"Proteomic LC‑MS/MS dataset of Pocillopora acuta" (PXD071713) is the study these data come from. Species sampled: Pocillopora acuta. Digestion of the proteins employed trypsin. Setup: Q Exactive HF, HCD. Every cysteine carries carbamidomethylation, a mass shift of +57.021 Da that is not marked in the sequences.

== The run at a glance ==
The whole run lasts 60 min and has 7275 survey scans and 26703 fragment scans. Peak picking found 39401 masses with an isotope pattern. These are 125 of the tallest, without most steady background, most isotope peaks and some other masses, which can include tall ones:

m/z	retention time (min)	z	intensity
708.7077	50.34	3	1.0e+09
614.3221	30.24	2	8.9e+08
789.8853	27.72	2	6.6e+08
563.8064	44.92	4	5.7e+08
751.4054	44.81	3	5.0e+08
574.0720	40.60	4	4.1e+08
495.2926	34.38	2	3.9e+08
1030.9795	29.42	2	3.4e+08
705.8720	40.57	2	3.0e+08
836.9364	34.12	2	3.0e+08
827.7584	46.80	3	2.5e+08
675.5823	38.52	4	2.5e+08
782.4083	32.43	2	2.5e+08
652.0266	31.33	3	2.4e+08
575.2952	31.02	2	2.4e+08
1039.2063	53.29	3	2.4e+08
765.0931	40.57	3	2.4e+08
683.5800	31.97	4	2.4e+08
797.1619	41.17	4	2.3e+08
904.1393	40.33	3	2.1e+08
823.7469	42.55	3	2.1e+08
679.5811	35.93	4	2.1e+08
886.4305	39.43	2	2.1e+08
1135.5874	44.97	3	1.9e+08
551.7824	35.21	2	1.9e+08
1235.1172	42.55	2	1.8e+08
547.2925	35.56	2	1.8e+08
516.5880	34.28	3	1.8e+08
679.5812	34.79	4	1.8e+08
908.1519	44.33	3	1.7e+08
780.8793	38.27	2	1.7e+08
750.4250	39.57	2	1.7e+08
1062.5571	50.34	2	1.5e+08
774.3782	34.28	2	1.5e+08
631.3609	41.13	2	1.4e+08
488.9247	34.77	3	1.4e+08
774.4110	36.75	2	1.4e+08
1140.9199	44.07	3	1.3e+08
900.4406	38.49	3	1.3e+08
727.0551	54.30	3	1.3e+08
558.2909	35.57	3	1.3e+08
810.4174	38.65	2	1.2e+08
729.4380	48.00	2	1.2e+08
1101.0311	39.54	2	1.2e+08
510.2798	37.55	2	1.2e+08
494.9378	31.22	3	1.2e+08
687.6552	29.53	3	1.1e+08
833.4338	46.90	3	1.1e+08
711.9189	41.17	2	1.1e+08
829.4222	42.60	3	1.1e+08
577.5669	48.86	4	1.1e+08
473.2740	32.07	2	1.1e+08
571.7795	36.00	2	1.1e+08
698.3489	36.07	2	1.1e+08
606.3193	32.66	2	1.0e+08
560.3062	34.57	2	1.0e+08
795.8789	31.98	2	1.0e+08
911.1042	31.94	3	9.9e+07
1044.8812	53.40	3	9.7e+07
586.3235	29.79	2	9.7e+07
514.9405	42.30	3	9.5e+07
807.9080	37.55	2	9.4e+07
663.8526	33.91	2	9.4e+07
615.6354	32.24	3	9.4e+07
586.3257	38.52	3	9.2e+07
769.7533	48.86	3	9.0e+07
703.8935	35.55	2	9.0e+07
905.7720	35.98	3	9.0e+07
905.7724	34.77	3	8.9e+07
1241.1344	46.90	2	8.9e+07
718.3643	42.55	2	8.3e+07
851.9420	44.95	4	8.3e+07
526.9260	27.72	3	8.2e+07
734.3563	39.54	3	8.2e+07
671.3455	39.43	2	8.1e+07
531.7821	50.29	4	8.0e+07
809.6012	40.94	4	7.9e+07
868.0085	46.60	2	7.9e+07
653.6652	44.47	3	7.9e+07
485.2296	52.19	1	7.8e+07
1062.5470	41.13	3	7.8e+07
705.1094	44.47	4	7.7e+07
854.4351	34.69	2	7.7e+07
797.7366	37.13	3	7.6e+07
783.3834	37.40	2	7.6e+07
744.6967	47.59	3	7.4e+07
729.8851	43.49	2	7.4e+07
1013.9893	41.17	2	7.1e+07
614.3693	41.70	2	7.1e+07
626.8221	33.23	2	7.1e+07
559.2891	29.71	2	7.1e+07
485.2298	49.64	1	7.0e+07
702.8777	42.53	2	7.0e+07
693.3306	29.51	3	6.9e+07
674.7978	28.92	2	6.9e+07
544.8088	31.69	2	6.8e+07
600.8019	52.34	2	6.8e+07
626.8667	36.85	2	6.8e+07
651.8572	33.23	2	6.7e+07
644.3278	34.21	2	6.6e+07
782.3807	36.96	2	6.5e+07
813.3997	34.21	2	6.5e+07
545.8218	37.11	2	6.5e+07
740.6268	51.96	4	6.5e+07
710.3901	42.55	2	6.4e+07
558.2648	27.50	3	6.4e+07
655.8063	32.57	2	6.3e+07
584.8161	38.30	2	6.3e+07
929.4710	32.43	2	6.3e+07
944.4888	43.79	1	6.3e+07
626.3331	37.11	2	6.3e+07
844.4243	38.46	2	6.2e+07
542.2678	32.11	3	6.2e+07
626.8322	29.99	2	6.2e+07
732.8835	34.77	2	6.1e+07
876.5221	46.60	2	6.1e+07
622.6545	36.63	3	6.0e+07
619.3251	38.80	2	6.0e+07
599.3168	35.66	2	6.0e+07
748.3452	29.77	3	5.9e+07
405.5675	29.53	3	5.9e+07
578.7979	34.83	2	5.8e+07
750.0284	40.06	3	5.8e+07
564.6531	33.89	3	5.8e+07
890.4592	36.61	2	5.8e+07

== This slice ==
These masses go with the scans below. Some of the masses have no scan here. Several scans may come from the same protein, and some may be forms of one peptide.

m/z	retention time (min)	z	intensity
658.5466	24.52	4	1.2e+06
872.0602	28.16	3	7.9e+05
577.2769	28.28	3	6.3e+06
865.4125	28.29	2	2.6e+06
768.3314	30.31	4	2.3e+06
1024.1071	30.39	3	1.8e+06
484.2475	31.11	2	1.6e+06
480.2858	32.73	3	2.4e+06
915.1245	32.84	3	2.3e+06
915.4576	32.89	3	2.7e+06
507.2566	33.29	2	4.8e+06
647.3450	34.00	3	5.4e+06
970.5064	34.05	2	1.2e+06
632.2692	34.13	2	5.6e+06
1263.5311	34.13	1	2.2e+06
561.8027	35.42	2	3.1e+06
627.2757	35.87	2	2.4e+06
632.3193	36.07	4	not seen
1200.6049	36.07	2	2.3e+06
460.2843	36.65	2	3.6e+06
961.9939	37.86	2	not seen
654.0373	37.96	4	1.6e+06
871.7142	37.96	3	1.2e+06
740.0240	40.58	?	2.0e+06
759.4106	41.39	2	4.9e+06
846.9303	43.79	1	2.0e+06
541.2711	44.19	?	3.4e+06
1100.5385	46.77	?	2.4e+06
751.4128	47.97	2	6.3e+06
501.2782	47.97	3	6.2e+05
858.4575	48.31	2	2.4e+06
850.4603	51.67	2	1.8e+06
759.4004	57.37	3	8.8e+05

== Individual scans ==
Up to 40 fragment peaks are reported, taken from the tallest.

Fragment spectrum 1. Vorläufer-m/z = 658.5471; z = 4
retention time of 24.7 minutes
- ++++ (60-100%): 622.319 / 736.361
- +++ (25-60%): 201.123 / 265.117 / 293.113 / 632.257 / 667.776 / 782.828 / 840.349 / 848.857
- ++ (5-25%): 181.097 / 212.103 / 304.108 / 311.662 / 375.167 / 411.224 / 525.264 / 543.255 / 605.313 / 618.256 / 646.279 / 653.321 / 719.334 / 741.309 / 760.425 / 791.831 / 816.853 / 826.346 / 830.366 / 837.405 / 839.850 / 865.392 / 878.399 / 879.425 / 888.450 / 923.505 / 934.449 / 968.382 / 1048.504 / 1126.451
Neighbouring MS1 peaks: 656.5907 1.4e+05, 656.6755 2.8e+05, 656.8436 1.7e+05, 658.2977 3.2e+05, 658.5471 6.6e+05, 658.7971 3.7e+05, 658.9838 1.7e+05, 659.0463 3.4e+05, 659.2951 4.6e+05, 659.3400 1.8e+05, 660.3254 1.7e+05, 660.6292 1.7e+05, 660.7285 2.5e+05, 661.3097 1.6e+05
ID: YELHM(+15.99)YDTGHAFTNPTNPNYTK isolated at M+1
Est. probability: 99%
Alternatives: n/a
Peak identities:
- 212.103: NP internal
- 265.117: a2
- 293.113: b2
- 311.662: y5^2+
- 375.167: PNY internal
- 411.224: y3
- 525.264: y4
- 543.255: b4
- 622.319: y5
- 632.257: b10^2+
- 667.776: b11^2+
- 719.334: y6-NH3
- 736.361: y6
- 741.309: b12^2+
- 782.828: b13-H2O^2+
- 791.831: b13^2+
- 837.405: y7
- 839.850: b14-H2O^2+
- 840.349: b14-NH3^2+
- 848.857: b14^2+
- 968.382: b7
- 1048.504: y9
- 1126.451: b9

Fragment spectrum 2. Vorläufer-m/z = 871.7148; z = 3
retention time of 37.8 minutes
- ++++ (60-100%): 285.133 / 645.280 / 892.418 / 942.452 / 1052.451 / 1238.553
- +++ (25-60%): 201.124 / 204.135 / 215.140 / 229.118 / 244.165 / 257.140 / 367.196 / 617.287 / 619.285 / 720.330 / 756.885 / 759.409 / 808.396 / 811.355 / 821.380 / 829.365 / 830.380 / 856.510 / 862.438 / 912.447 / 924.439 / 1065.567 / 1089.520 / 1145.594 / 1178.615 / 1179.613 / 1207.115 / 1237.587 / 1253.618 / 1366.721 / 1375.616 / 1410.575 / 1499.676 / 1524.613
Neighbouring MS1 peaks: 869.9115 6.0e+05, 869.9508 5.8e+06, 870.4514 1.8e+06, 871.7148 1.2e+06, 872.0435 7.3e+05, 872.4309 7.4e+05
ID: HFSCLPSLFNGDWCATTHDYGK
Est. probability: 99%
Alternatives: n/a
Peak identities:
- 201.124: SL internal
- 204.135: y2
- 257.140: a2
- 285.133: b2
- 367.196: y3
- 617.287: a5
- 619.285: y5
- 645.280: b5
- 720.330: y6
- 811.355: b7-H2O
- 821.380: y7
- 829.365: b7
- 892.418: y8
- 924.439: b8-H2O
- 942.452: b8
- 1052.451: y9
- 1089.520: b9
- 1238.553: y21^2+
- 1375.616: b12
- 1410.575: y12
- 1524.613: y13

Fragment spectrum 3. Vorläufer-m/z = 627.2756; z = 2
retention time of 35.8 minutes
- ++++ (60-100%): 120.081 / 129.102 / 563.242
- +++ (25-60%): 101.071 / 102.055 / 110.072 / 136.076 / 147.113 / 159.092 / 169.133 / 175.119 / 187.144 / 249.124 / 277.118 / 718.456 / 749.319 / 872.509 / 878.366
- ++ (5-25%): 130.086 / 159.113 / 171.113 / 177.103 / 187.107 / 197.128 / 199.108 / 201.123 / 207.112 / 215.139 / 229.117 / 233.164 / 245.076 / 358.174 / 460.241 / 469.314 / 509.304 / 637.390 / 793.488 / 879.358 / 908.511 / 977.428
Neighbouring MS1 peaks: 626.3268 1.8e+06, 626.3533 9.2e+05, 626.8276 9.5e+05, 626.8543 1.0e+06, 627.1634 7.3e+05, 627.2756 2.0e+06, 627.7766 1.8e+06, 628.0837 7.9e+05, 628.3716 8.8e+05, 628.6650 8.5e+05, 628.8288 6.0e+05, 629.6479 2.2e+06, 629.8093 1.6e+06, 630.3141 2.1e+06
ID: EFVEWPCMR
Est. probability: 99%
Alternatives: n/a
Peak identities:
- 102.055: a1
- 120.081: immonium F
- 159.092: immonium W
- 175.119: y1
- 249.124: a2
- 277.118: b2
- 358.174: b3-H2O
- 563.242: y4
- 749.319: y5
- 878.366: y6
- 977.428: y7

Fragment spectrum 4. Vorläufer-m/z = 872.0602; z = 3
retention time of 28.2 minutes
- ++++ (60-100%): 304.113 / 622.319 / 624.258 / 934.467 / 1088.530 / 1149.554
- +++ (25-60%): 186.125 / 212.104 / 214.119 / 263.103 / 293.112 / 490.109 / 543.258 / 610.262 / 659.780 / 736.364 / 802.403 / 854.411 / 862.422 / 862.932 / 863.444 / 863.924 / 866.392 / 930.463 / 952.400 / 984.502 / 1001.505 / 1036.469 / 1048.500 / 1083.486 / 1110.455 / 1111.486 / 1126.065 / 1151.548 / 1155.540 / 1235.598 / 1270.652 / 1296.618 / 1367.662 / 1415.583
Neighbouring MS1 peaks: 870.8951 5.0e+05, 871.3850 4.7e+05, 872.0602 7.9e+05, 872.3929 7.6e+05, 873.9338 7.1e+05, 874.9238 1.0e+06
ID: YELHMYDTGHAFTNPTNPNYTK
Est. probability: 99%
Alternatives: n/a
Peak identities:
- 212.104: NP internal
- 293.112: b2
- 543.258: b4
- 622.319: y5
- 624.258: b10^2+
- 659.780: b11^2+
- 736.364: y6
- 866.392: p-NH3^3+
- 934.467: y8
- 952.400: b7
- 1036.469: y18^2+
- 1048.500: y9
- 1110.455: b9
- 1149.554: y10
- 1296.618: y11
- 1367.662: y12

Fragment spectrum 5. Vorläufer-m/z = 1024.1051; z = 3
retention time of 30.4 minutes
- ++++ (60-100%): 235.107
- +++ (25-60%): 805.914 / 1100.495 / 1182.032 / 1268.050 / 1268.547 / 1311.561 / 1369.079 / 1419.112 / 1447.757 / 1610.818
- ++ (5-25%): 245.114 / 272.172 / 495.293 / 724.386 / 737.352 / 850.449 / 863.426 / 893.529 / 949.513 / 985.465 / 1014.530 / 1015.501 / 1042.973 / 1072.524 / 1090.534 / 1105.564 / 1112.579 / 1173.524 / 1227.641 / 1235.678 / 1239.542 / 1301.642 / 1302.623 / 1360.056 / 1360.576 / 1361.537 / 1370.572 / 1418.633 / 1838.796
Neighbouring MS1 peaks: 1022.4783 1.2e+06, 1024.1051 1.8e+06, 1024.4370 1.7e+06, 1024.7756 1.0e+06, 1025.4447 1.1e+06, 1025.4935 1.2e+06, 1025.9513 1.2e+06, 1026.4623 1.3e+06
ID: SFVDSGDYDDEDDYPDLNDRLEGYKK
Est. probability: 99%
Alternatives: n/a
Peak identities:
- 235.107: b2
- 495.293: y4
- 724.386: y12^2+
- 805.914: y13^2+
- 863.426: y14^2+
- 893.529: y7
- 985.465: y16^2+
- 1042.973: y17^2+
- 1100.495: y18^2+
- 1105.564: y9-NH3
- 1173.524: y19-NH3^2+
- 1182.032: y19^2+
- 1235.678: y10
- 1239.542: y20^2+
- 1268.050: y21^2+
- 1268.547: y21^2+ iso1
- 1311.561: y22^2+
- 1360.056: y23-H2O^2+
- 1360.576: y23-NH3^2+
- 1369.079: y23^2+
- 1418.633: y24^2+
- 1447.757: y12
- 1610.818: y13

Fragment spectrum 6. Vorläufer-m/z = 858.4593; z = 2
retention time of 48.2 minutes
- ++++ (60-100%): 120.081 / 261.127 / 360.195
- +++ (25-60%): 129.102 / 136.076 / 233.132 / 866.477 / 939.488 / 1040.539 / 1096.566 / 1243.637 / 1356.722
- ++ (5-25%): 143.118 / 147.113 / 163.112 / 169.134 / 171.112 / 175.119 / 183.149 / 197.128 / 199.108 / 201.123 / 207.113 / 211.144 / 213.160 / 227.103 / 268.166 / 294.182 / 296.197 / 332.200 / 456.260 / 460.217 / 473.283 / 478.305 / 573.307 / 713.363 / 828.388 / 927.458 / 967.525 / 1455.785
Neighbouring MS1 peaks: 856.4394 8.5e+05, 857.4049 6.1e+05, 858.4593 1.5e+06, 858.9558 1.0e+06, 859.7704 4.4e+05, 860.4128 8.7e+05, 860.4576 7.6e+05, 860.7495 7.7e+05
ID: M(+15.99)LVLFETPAGYAIFK
Est. probability: 99%
Alternatives: n/a
Peak identities:
- 120.081: immonium F
- 129.102: y1-H2O
- 136.076: immonium Y
- 147.113: y1
- 171.112: TP-CO internal
- 197.128: b2-CH4SO
- 199.108: TP internal
- 213.160: LV internal
- 233.132: a2
- 261.127: b2
- 294.182: y2
- 296.197: b3-CH4SO
- 332.200: a3
- 360.195: b3
- 460.217: PAGYA internal
- 473.283: b4
- 478.305: y4
- 573.307: PAGYAI internal
- 866.477: y8
- 967.525: y9
- 1096.566: y10
- 1243.637: y11
- 1356.722: y12
- 1455.785: y13

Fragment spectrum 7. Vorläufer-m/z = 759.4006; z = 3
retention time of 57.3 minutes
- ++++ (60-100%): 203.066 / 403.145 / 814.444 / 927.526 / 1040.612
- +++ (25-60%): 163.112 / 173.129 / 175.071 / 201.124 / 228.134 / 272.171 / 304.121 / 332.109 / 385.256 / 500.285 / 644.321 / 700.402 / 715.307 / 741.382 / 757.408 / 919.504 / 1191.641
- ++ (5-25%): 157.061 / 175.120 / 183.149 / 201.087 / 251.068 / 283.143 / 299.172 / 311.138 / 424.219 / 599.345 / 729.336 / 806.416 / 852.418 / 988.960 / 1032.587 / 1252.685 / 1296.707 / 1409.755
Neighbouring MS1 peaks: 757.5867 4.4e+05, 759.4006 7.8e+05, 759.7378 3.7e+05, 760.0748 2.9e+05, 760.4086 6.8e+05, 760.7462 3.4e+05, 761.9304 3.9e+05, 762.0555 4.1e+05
ID: RYFPLELLYNILDGM(+15.99)SSVK isolated at M+2
Est. probability: 50%
Alternatives: something else (prob. 50%)
Peak identities:
- 806.416: b6
- 852.418: y8
- 919.504: b7
- 1032.587: b8

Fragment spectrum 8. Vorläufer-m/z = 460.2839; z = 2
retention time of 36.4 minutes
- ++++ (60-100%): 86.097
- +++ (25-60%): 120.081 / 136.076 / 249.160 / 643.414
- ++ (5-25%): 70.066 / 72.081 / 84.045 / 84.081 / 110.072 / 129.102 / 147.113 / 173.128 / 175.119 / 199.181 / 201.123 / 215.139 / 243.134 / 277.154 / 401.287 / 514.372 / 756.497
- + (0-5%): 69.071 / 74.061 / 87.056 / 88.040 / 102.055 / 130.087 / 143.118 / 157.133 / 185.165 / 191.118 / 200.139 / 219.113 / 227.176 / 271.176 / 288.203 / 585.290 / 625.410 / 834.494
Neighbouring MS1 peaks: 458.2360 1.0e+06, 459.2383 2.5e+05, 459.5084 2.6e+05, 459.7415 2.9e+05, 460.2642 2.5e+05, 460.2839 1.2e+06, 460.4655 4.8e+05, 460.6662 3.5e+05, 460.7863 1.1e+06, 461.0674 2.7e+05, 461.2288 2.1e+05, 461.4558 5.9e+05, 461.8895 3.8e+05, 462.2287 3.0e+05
ID: YLEIILR
Est. probability: 50%
Alternatives: YIELLLR (prob. 50%)
The sequence fits with Ile and with Leu.
Peak identities (best match):
- 84.045: immonium E-H2O
- 86.097: immonium L/I
- 102.055: immonium E
- 136.076: immonium Y
- 175.119: y1
- 199.181: II-CO internal
- 215.139: LE-CO internal
- 227.176: II internal
- 243.134: LE internal
- 249.160: a2
- 271.176: y2-NH3
- 277.154: b2
- 288.203: y2
- 401.287: y3
- 514.372: y4
- 643.414: y5
- 756.497: y6

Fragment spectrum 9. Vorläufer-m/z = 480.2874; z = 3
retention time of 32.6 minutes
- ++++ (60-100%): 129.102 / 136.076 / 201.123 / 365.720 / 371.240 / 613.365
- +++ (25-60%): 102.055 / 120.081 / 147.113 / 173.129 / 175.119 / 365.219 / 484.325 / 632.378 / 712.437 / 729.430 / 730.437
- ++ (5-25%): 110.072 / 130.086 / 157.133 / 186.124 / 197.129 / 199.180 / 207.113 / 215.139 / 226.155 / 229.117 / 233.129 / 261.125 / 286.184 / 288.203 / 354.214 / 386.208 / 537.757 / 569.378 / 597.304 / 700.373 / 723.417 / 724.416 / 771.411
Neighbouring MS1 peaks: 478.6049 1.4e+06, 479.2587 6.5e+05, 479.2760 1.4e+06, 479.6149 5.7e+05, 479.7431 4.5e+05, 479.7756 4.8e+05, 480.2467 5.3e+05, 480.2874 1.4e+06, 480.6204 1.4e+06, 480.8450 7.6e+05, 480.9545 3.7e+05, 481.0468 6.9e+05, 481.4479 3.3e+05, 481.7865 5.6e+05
ID: PKPYLQVELPVR
Est. probability: 99%
Alternatives: n/a
Peak identities:
- 102.055: immonium E
- 136.076: immonium Y
- 175.119: y1
- 186.124: y3^2+
- 226.155: b2
- 354.214: y3-NH3
- 371.240: y3
- 484.325: y4
- 613.365: y5
- 712.437: y6

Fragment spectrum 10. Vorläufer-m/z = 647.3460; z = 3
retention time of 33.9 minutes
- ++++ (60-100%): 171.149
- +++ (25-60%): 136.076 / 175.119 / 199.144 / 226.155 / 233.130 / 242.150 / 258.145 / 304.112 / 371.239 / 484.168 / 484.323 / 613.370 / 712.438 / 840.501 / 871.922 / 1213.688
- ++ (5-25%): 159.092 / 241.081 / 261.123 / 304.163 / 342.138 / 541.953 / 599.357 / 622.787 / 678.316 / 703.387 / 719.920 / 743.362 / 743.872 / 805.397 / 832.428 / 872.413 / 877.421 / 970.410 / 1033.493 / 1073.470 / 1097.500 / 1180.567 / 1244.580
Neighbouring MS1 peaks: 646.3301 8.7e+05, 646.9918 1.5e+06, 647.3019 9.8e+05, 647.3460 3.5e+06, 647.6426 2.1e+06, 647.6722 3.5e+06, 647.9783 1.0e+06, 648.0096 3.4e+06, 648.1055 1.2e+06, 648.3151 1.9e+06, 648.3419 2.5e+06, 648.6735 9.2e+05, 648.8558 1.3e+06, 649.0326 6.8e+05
Against scan 9, this peptide measures about 501.18 Da heavier. Shared peaks include scan 9's y1, y3, y4, y5 and y6.
ID: QEEDPKPYLQVELPVR
Est. probability: 90%
Alternatives: n/a
Peak identities:
- 136.076: immonium Y
- 175.119: y1
- 241.081: b2-NH3
- 371.239: y3
- 484.168: b4-H2O
- 484.323: y4
- 599.357: PKPYL internal
- 613.370: y5
- 712.438: y6
- 719.920: y12^2+
- 840.501: y7
- 970.410: b8-NH3
- 1213.688: y10

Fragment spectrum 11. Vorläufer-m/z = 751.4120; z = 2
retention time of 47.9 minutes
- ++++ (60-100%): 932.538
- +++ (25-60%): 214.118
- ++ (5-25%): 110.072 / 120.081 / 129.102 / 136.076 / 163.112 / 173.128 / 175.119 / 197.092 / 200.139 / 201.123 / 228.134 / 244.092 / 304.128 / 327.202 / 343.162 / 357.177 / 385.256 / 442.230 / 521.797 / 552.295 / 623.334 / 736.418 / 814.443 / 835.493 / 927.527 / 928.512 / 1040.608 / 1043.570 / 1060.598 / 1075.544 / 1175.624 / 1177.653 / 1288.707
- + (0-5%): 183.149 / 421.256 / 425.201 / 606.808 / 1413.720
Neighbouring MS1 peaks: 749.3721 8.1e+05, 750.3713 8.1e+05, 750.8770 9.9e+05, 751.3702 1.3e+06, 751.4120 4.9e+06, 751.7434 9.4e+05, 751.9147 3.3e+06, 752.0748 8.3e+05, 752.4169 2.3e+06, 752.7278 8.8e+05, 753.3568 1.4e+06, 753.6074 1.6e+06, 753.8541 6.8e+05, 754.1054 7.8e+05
ID: VNLDQPVLAMFVR
Est. probability: 99%
Alternatives: n/a
Peak identities:
- 120.081: immonium F
- 175.119: y1
- 197.092: b2-NH3
- 200.139: NL-CO internal
- 214.118: b2
- 228.134: NL internal
- 244.092: DQ internal
- 327.202: b3
- 343.162: NLD internal
- 357.177: LDQ internal
- 421.256: y3
- 425.201: b4-NH3
- 442.230: b4
- 552.295: y4
- 623.334: y5
- 736.418: y6
- 835.493: y7
- 932.538: y8
- 1043.570: y9-NH3
- 1060.598: y9
- 1175.624: y10
- 1288.707: y11
Probable co-eluting peptide: KSDEAVNLAFHILNTVDIPR, charge 3, m/z 751.41; its peaks: y3 385.256, y7 814.443, y8 927.527, y9 1040.608, b10 1075.544

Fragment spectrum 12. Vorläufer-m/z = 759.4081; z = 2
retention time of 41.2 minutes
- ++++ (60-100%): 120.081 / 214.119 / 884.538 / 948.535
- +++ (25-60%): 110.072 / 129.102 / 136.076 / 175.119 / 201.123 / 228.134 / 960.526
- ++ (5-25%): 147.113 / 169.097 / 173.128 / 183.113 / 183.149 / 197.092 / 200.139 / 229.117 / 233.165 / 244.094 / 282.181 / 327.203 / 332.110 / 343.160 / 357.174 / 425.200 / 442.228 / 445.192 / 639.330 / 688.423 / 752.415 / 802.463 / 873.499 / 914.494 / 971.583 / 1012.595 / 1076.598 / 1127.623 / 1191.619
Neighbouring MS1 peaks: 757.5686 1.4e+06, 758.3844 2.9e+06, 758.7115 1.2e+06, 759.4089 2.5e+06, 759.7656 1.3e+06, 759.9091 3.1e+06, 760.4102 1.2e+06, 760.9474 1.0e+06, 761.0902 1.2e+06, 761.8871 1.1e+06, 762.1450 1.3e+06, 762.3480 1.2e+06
Compared with scan 11, the neutral mass is about 15.99 Da heavier. The peaks in common include that scan's b2, b3, b4 and y1. Shifted by that mass: that scan's y5 to 639.330, y6 to 752.415, y8 to 948.535, y9 to 1076.598, y10 to 1191.619.
ID: VNLDQPVLAM(+15.99)FVR
Est. probability: 99%
Alternatives: n/a
Peak identities:
- 120.081: immonium F
- 175.119: y1
- 197.092: b2-NH3
- 200.139: NL-CO internal
- 201.123: LD-CO internal
- 214.119: b2
- 228.134: NL internal
- 229.117: LD internal
- 244.094: DQ internal
- 327.203: b3
- 343.160: NLD internal
- 425.200: b4-NH3
- 442.228: b4
- 639.330: y5
- 752.415: y6
- 884.538: y8-CH4SO
- 948.535: y8
- 1012.595: y9-CH4SO
- 1076.598: y9
- 1127.623: y10-CH4SO
- 1191.619: y10

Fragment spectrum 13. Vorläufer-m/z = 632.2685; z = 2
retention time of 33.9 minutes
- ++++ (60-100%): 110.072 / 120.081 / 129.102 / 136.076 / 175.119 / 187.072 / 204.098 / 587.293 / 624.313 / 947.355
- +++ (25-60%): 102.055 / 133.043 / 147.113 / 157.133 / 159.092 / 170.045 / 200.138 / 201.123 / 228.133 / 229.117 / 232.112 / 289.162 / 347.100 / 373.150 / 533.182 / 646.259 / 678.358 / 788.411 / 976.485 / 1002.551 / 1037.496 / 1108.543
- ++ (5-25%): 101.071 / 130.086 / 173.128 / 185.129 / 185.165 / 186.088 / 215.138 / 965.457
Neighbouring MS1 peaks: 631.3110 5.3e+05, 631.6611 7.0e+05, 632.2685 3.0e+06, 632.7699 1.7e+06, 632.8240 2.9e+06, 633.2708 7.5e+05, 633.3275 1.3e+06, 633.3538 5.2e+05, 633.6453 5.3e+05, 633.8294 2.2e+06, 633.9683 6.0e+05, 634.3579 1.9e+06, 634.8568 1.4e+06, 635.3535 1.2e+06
ID: WGECLEGDLNA
Est. probability: 99%
Alternatives: n/a
Peak identities:
- 102.055: immonium E
- 133.043: immonium C(cam)
- 159.092: immonium W
- 186.088: y2-H2O
- 187.072: y2-NH3
- 204.098: y2
- 373.150: b3
- 533.182: b4
- 646.259: b5
- 947.355: b8
Probable co-eluting peptide: RAPFDLFENR, charge 2, m/z 632.83; its peaks: y1 175.119, y2 289.162, b5 587.293, y5 678.358, b8 976.485, y9 1108.543

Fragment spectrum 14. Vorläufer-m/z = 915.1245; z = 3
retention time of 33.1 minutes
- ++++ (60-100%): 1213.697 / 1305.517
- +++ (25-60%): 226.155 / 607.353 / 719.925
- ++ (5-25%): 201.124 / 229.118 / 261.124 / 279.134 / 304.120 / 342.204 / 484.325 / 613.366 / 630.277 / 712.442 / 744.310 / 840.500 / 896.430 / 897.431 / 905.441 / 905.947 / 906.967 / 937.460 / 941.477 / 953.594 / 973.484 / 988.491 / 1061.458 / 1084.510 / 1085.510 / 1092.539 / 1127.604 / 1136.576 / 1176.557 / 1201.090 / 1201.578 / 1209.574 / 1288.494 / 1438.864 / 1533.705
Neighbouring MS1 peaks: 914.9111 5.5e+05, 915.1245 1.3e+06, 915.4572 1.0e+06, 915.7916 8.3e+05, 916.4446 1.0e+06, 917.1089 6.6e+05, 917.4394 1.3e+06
Against scan 10, the neutral mass is about 803.34 Da heavier. Shared peaks include scan 10's y4, y5, y6, y7, y10 and y12^2+.
ID: GSWCANKQEEDPKPYLQVELPVR
Est. probability: 90%
Alternatives: n/a
Peak identities:
- 201.124: VE-CO internal
- 226.155: PK internal
- 229.118: VE internal
- 261.124: PY internal
- 342.204: VEL internal
- 484.325: y4
- 607.353: y10^2+
- 613.366: y5
- 712.442: y6
- 719.925: y12^2+
- 840.500: y7
- 953.594: y8
- 1061.458: b9
- 1213.697: y10
- 1288.494: b11-NH3
- 1305.517: b11
- 1438.864: y12

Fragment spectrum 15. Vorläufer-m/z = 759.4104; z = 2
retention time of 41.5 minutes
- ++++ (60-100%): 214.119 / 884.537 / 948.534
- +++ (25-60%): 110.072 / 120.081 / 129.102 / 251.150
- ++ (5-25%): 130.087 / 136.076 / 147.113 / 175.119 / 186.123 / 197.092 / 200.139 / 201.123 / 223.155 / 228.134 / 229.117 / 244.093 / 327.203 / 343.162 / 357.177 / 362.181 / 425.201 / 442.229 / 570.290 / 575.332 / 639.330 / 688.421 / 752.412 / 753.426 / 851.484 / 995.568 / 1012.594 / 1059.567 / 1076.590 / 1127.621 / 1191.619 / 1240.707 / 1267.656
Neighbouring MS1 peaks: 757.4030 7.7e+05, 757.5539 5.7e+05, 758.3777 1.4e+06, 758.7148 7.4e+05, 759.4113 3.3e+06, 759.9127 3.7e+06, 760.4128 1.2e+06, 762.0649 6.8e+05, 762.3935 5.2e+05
The same precursor as scan 12 and at about the same time. Recurring here: scan 12's b3, b4, y1, y5, y6, y8, y9 and y10.
ID: VNLDQPVLAM(+15.99)FVR
Est. probability: 99%
Alternatives: n/a
Peak identities:
- 120.081: immonium F
- 175.119: y1
- 186.123: a2
- 197.092: b2-NH3
- 200.139: NL-CO internal
- 201.123: LD-CO internal
- 214.119: b2
- 228.134: NL internal
- 229.117: LD internal
- 244.093: DQ internal
- 327.203: b3
- 343.162: NLD internal
- 357.177: LDQ internal
- 425.201: b4-NH3
- 442.229: b4
- 570.290: b5
- 575.332: y5-CH4SO
- 639.330: y5
- 752.412: y6
- 851.484: y7
- 884.537: y8-CH4SO
- 948.534: y8
- 1012.594: y9-CH4SO
- 1059.567: y9-NH3
- 1076.590: y9
- 1127.621: y10-CH4SO
- 1191.619: y10
- 1240.707: y11-CH4SO

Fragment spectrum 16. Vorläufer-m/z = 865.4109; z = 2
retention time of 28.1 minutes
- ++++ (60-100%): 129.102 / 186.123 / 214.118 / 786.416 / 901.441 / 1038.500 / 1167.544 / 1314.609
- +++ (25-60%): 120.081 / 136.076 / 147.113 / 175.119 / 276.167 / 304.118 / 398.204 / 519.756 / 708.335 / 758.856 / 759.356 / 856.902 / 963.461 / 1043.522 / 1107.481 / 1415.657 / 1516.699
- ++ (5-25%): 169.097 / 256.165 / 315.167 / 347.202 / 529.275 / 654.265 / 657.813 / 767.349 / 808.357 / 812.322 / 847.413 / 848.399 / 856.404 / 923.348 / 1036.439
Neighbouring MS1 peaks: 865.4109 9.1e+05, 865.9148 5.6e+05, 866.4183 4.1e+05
ID: NVTTFEHDYYIATR
Est. probability: 99%
Alternatives: n/a
Peak identities:
- 120.081: immonium F
- 136.076: immonium Y
- 175.119: y1
- 186.123: a2
- 214.118: b2
- 276.167: y2
- 315.167: b3
- 347.202: y3
- 398.204: b4-H2O
- 519.756: y8^2+
- 657.813: y10^2+
- 708.335: y11^2+
- 758.856: y12^2+
- 759.356: y12^2+ iso1
- 786.416: y6
- 856.404: p-H2O^2+
- 856.902: p-NH3^2+
- 901.441: y7
- 1038.500: y8
- 1107.481: b9
- 1167.544: y9
- 1314.609: y10
- 1415.657: y11
- 1516.699: y12

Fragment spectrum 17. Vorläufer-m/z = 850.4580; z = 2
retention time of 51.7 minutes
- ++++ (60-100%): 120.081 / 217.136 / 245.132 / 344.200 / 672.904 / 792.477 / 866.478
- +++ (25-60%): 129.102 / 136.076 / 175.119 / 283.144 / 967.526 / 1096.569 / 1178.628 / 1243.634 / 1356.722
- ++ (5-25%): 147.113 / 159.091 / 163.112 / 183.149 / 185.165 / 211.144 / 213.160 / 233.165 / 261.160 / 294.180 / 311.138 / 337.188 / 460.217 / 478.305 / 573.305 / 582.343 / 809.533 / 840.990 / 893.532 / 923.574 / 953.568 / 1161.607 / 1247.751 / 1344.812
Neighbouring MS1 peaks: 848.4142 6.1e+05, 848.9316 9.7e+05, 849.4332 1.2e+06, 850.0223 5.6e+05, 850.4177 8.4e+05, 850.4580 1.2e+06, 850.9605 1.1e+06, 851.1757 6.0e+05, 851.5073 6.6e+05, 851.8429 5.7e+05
Relative to scan 6, the neutral mass is about 16.00 Da lighter. The peaks in common include that scan's y1, y2, y4, y8, y9, y10, y11 and y12. Shifted by that mass: scan 6's b2 to 245.132, b3 to 344.200.
ID: MLVLFETPAGYAIFK
Est. probability: 99%
Alternatives: n/a
Peak identities:
- 120.081: immonium F
- 129.102: y1-H2O
- 136.076: immonium Y
- 147.113: y1
- 185.165: LV-CO internal
- 213.160: LV internal
- 217.136: a2
- 233.165: LF-CO internal
- 245.132: b2
- 261.160: LF internal
- 294.180: y2
- 344.200: b3
- 460.217: PAGYA internal
- 478.305: y4
- 573.305: PAGYAI internal
- 866.478: y8
- 967.526: y9
- 1096.569: y10
- 1243.634: y11
- 1356.722: y12

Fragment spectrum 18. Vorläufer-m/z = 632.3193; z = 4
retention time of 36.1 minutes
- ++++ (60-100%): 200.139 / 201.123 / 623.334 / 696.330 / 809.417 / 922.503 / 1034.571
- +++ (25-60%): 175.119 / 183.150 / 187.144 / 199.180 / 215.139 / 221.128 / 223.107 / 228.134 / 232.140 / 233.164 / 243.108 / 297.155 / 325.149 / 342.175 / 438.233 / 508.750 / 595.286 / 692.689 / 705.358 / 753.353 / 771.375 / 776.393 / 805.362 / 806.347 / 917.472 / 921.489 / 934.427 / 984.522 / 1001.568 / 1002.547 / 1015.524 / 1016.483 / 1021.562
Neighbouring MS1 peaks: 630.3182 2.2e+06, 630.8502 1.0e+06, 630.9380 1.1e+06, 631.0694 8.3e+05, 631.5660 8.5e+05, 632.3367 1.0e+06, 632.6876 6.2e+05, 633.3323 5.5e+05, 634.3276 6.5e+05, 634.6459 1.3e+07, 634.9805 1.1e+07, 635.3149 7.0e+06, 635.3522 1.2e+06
ID: unidentified
Part of the spectrum fits: QNVLLTFTDGR, charge 2, m/z 632.34; its peaks: y1 175.119, y2 232.140, b2 243.108, b3 342.175, y5 595.286, y6 696.330, y7 809.417, y8 922.503, y9 1021.562

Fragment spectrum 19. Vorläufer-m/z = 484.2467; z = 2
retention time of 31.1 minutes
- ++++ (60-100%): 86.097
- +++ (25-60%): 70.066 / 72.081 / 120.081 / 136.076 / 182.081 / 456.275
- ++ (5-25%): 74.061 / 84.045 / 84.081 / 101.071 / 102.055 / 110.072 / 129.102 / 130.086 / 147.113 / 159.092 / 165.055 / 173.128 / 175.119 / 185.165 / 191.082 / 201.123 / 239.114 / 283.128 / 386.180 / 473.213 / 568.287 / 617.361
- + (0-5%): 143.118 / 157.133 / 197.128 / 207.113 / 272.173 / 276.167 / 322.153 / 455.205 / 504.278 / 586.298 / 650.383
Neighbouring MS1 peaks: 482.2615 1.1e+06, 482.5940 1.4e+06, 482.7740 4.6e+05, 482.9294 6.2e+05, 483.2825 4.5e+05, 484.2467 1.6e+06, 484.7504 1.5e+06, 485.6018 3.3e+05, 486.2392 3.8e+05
ID: KEMPKATY
Est. probability: 30%
Alternatives: something else (prob. 70%)
Peak identities:
- 70.066: immonium P
- 74.061: immonium T
- 84.045: immonium E-H2O
- 84.081: immonium K-NH3
- 102.055: immonium E
- 136.076: immonium Y
- 182.081: y1
- 283.128: y2

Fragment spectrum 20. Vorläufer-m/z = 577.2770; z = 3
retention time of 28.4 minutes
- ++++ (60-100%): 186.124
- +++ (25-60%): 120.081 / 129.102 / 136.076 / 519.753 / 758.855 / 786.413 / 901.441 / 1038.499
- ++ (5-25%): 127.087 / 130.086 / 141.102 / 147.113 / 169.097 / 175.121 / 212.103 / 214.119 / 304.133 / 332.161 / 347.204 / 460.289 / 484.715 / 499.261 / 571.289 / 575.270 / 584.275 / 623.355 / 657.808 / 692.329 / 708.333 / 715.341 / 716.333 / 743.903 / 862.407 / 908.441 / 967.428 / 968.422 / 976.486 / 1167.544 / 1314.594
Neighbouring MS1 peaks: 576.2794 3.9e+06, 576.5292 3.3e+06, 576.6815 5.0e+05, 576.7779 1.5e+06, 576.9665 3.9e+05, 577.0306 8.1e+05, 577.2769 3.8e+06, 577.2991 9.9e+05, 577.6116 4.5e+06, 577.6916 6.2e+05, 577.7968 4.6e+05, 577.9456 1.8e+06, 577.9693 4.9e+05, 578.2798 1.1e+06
Same neutral mass as scan 16, in a different charge state and at about the same time. The peaks in common include scan 16's y6, y7, y8, y8^2+, y9, y10^2+, y11^2+ and y12^2+.
ID: NVTTFEHDYYIATR
Est. probability: 99%
Alternatives: n/a
Peak identities:
- 120.081: immonium F
- 136.076: immonium Y
- 175.121: y1
- 186.124: a2
- 214.119: b2
- 347.204: y3
- 460.289: y4
- 519.753: y8^2+
- 575.270: y9-H2O^2+
- 584.275: y9^2+
- 623.355: y5
- 657.808: y10^2+
- 692.329: b6
- 708.333: y11^2+
- 758.855: y12^2+
- 786.413: y6
- 901.441: y7
- 1038.499: y8
- 1167.544: y9
Probable co-eluting peptide: NGDRPESPNVM(+15.99)IIFTDGGTHK, charge 4, m/z 576.03; its peaks: y1 147.113, y5 499.261, y7 715.341, y8 862.407, b9 967.428

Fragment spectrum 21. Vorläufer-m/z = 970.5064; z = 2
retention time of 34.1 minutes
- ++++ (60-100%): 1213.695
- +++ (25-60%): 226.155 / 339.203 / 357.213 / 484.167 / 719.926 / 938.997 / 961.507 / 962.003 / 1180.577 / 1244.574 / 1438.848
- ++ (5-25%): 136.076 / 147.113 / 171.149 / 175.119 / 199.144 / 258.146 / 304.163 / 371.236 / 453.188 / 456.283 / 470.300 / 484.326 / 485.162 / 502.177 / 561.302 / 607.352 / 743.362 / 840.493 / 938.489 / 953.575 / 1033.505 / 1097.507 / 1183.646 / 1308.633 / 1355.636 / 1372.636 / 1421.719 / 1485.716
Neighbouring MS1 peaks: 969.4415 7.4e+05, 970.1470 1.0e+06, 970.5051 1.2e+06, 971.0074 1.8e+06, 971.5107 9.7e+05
Same neutral mass as scan 10, at another charge and at about the same time. The peaks in common include scan 10's y1, y3, y4, y7, y10 and y12^2+.
ID: QEEDPKPYLQVELPVR
Est. probability: 90%
Alternatives: n/a
Peak identities:
- 136.076: immonium Y
- 175.119: y1
- 226.155: PK internal
- 371.236: y3
- 484.167: b4-H2O
- 484.326: y4
- 502.177: b4
- 607.352: y10^2+
- 719.926: y12^2+
- 840.493: y7
- 953.575: y8
- 961.507: p-H2O^2+
- 962.003: p-NH3^2+
- 1213.695: y10
- 1438.848: y12

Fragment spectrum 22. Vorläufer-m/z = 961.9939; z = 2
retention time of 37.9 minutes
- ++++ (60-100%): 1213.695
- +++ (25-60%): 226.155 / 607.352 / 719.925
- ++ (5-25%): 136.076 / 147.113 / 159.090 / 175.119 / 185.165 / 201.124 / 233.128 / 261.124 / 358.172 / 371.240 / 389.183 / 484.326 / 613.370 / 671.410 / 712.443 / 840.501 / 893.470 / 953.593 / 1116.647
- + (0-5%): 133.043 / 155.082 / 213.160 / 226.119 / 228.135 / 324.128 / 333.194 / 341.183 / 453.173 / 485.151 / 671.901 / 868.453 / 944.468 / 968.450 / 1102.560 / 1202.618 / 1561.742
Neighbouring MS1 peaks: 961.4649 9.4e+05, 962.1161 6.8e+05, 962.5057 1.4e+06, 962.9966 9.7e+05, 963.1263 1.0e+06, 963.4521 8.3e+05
Against scan 21, the neutral mass is about 17.02 Da lighter. Recurring here: scan 21's y1, y3, y4, y7, y8, y10, y10^2+ and y12^2+. Shifted by that mass: that scan's b4 to 485.151.
ID: (-17.03)-QEEDPKPYLQVELPVR
Est. probability: 99%
Alternatives: n/a
Peak identities:
- 136.076: immonium Y
- 175.119: y1
- 226.155: PK internal
- 228.135: QV internal
- 233.128: PY-CO internal
- 261.124: PY internal
- 341.183: DPK internal
- 371.240: y3
- 484.326: y4
- 485.151: b4
- 607.352: y10^2+
- 613.370: y5
- 671.410: y11^2+
- 712.443: y6
- 719.925: y12^2+
- 840.501: y7
- 953.593: y8
- 1116.647: y9
- 1213.695: y10

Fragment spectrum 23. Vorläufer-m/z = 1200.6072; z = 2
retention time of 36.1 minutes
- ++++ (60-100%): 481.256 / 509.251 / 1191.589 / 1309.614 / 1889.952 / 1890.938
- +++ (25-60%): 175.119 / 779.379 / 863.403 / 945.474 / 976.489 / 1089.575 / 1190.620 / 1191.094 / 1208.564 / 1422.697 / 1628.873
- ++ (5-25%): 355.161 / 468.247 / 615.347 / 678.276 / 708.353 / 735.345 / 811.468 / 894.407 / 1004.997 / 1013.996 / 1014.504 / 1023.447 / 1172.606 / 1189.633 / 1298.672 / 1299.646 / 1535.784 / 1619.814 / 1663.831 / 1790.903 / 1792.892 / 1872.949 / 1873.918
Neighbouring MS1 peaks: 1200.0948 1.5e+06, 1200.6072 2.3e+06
ID: GNSVGIEDPDKVSGGGIVASSWLR
Est. probability: 60%
Alternatives: something else (prob. 40%)
Peak identities:
- 175.119: y1
- 735.345: b16^2+
- 1172.606: y12-NH3
- 1189.633: y12
- 1628.873: y16
- 1663.831: b18-H2O
- 1872.949: y18

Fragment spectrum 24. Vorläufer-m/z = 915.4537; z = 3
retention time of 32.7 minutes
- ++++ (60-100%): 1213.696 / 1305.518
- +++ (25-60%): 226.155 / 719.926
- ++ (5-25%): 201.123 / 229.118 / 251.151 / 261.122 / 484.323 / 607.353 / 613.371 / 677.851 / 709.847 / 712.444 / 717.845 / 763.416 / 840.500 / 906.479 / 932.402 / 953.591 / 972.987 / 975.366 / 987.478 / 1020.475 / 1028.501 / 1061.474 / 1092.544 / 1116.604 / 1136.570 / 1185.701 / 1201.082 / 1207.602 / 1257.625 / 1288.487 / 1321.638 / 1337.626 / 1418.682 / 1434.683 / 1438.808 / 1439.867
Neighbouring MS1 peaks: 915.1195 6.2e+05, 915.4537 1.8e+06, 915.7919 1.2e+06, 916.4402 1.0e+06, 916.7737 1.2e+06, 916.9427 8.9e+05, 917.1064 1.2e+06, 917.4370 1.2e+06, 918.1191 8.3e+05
ID: GSWCANKQEEDPKPYLQVELPVR isolated at M+1
Est. probability: 85%
Alternatives: something else (prob. 15%)
Peak identities:
- 201.123: VE-CO internal
- 226.155: PK internal
- 229.118: VE internal
- 261.122: PY internal
- 484.323: y4
- 607.353: y10^2+
- 613.371: y5
- 712.444: y6
- 719.926: y12^2+
- 840.500: y7
- 906.479: y15^2+
- 932.402: b8
- 953.591: y8
- 1213.696: y10
- 1288.487: b11-NH3
- 1305.518: b11

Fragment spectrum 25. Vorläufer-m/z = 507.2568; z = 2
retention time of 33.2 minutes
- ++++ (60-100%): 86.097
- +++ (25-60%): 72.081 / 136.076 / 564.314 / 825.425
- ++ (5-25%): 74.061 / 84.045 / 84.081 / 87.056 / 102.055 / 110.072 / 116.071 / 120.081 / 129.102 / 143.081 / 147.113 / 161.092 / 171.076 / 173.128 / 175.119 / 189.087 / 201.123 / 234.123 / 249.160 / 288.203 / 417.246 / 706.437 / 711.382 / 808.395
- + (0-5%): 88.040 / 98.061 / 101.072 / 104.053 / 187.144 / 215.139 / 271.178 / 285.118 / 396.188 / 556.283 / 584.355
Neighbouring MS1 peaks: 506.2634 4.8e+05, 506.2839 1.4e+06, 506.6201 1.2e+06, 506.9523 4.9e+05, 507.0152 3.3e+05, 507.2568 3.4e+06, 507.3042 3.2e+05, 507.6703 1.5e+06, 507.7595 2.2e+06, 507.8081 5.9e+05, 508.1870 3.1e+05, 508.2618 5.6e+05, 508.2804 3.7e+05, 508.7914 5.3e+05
ID: STNFFEIR
Est. probability: 99%
Alternatives: n/a
Peak identities:
- 74.061: immonium T
- 84.045: immonium E-H2O
- 86.097: immonium L/I
- 87.056: immonium N
- 102.055: immonium E
- 120.081: immonium F
- 161.092: a2
- 171.076: b2-H2O
- 175.119: y1
- 189.087: b2
- 271.178: y2-NH3
- 285.118: b3-H2O
- 288.203: y2
- 417.246: y3
- 564.314: y4
- 711.382: y5
- 808.395: y6-NH3
- 825.425: y6

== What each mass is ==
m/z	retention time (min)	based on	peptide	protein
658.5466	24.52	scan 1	YELHM(+15.99)YDTGHAFTNPTNPNYTK isolated at M+1	Dienelactone hydrolase domain-containing protein (A0A3M6U0Y0)
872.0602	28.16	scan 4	YELHMYDTGHAFTNPTNPNYTK	Dienelactone hydrolase domain-containing protein (A0A3M6U0Y0)
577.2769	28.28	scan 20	NVTTFEHDYYIATR	Guanine nucleotide-binding protein subunit alpha (A0A3M6TD61)
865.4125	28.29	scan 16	NVTTFEHDYYIATR	Guanine nucleotide-binding protein subunit alpha (A0A3M6TD61)
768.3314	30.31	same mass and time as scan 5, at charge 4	SFVDSGDYDDEDDYPDLNDRLEGYKK	EF-hand domain-containing protein (A0AAU9VSZ1)
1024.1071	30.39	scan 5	SFVDSGDYDDEDDYPDLNDRLEGYKK	EF-hand domain-containing protein (A0AAU9VSZ1)
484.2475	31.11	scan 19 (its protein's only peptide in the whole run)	KEMPKATY (only a guess)	Glycoside hydrolase family 5 domain-containing protein (A0AAU9XF53), if the peptide is right (rests on one peptide)
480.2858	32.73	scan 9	PKPYLQVELPVR	F5/8 type C domain-containing protein (A0A3M6U591)
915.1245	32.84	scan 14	GSWCANKQEEDPKPYLQVELPVR	F5/8 type C domain-containing protein (A0A3M6U591)
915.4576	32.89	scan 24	GSWCANKQEEDPKPYLQVELPVR isolated at M+1	F5/8 type C domain-containing protein (A0A3M6U591)
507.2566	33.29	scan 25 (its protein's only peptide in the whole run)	STNFFEIR	CTCK domain-containing protein (A0A3M6T8M8) (rests on one peptide)
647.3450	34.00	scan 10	QEEDPKPYLQVELPVR	F5/8 type C domain-containing protein (A0A3M6U591)
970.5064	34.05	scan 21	QEEDPKPYLQVELPVR	F5/8 type C domain-containing protein (A0A3M6U591)
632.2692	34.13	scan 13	WGECLEGDLNA	F5/8 type C domain-containing protein (A0A3M6U591)
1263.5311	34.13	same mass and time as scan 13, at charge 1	WGECLEGDLNA	F5/8 type C domain-containing protein (A0A3M6U591)
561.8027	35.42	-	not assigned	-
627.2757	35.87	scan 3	EFVEWPCMR	F5/8 type C domain-containing protein (A0A3M6U591)
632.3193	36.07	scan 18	not assigned	-
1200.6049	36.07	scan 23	GNSVGIEDPDKVSGGGIVASSWLR (uncertain)	F5/8 type C domain-containing protein (A0A3M6U591), if the peptide is right
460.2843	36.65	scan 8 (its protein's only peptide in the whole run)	YLEIILR (I or L uncertain)	beta-N-acetylhexosaminidase (A0A3M6V3Q9) (rests on one peptide)
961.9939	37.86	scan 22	(-17.03)-QEEDPKPYLQVELPVR	F5/8 type C domain-containing protein (A0A3M6U591)
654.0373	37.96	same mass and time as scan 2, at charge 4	HFSCLPSLFNGDWCATTHDYGK	F5/8 type C domain-containing protein (A0A3M6U591)
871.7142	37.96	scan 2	HFSCLPSLFNGDWCATTHDYGK	F5/8 type C domain-containing protein (A0A3M6U591)
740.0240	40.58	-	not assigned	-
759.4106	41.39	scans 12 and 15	VNLDQPVLAM(+15.99)FVR	F5/8 type C domain-containing protein (A0A3M6U591)
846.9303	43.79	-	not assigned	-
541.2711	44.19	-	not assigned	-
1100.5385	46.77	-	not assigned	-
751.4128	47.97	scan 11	VNLDQPVLAMFVR	F5/8 type C domain-containing protein (A0A3M6U591)
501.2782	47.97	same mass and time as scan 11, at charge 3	VNLDQPVLAMFVR	F5/8 type C domain-containing protein (A0A3M6U591)
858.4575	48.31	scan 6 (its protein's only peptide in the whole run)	M(+15.99)LVLFETPAGYAIFK	Nucleolar protein 58 (A0A3M6UHB3) (rests on one peptide)
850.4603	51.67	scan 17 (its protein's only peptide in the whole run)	MLVLFETPAGYAIFK	Nucleolar protein 58 (A0A3M6UHB3) (rests on one peptide)
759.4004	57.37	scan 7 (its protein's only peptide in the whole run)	RYFPLELLYNILDGM(+15.99)SSVK isolated at M+2 (only a guess)	beta-N-acetylhexosaminidase (A0A3M6V3Q9), if the peptide is right (rests on one peptide)

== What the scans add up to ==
- Scans 2, 3, 9, 10, 11, 12, 13, 14, 15, 21, 22 and 24: 7 peptides of F5/8 type C domain-containing protein (pdam_00001591, A0A3M6U591, Pocillopora damicornis). These scans cover residues 152-174, 231-243, 248-256, 287-308 and 312-322 of its 322 residues. Scan 23 may belong here too.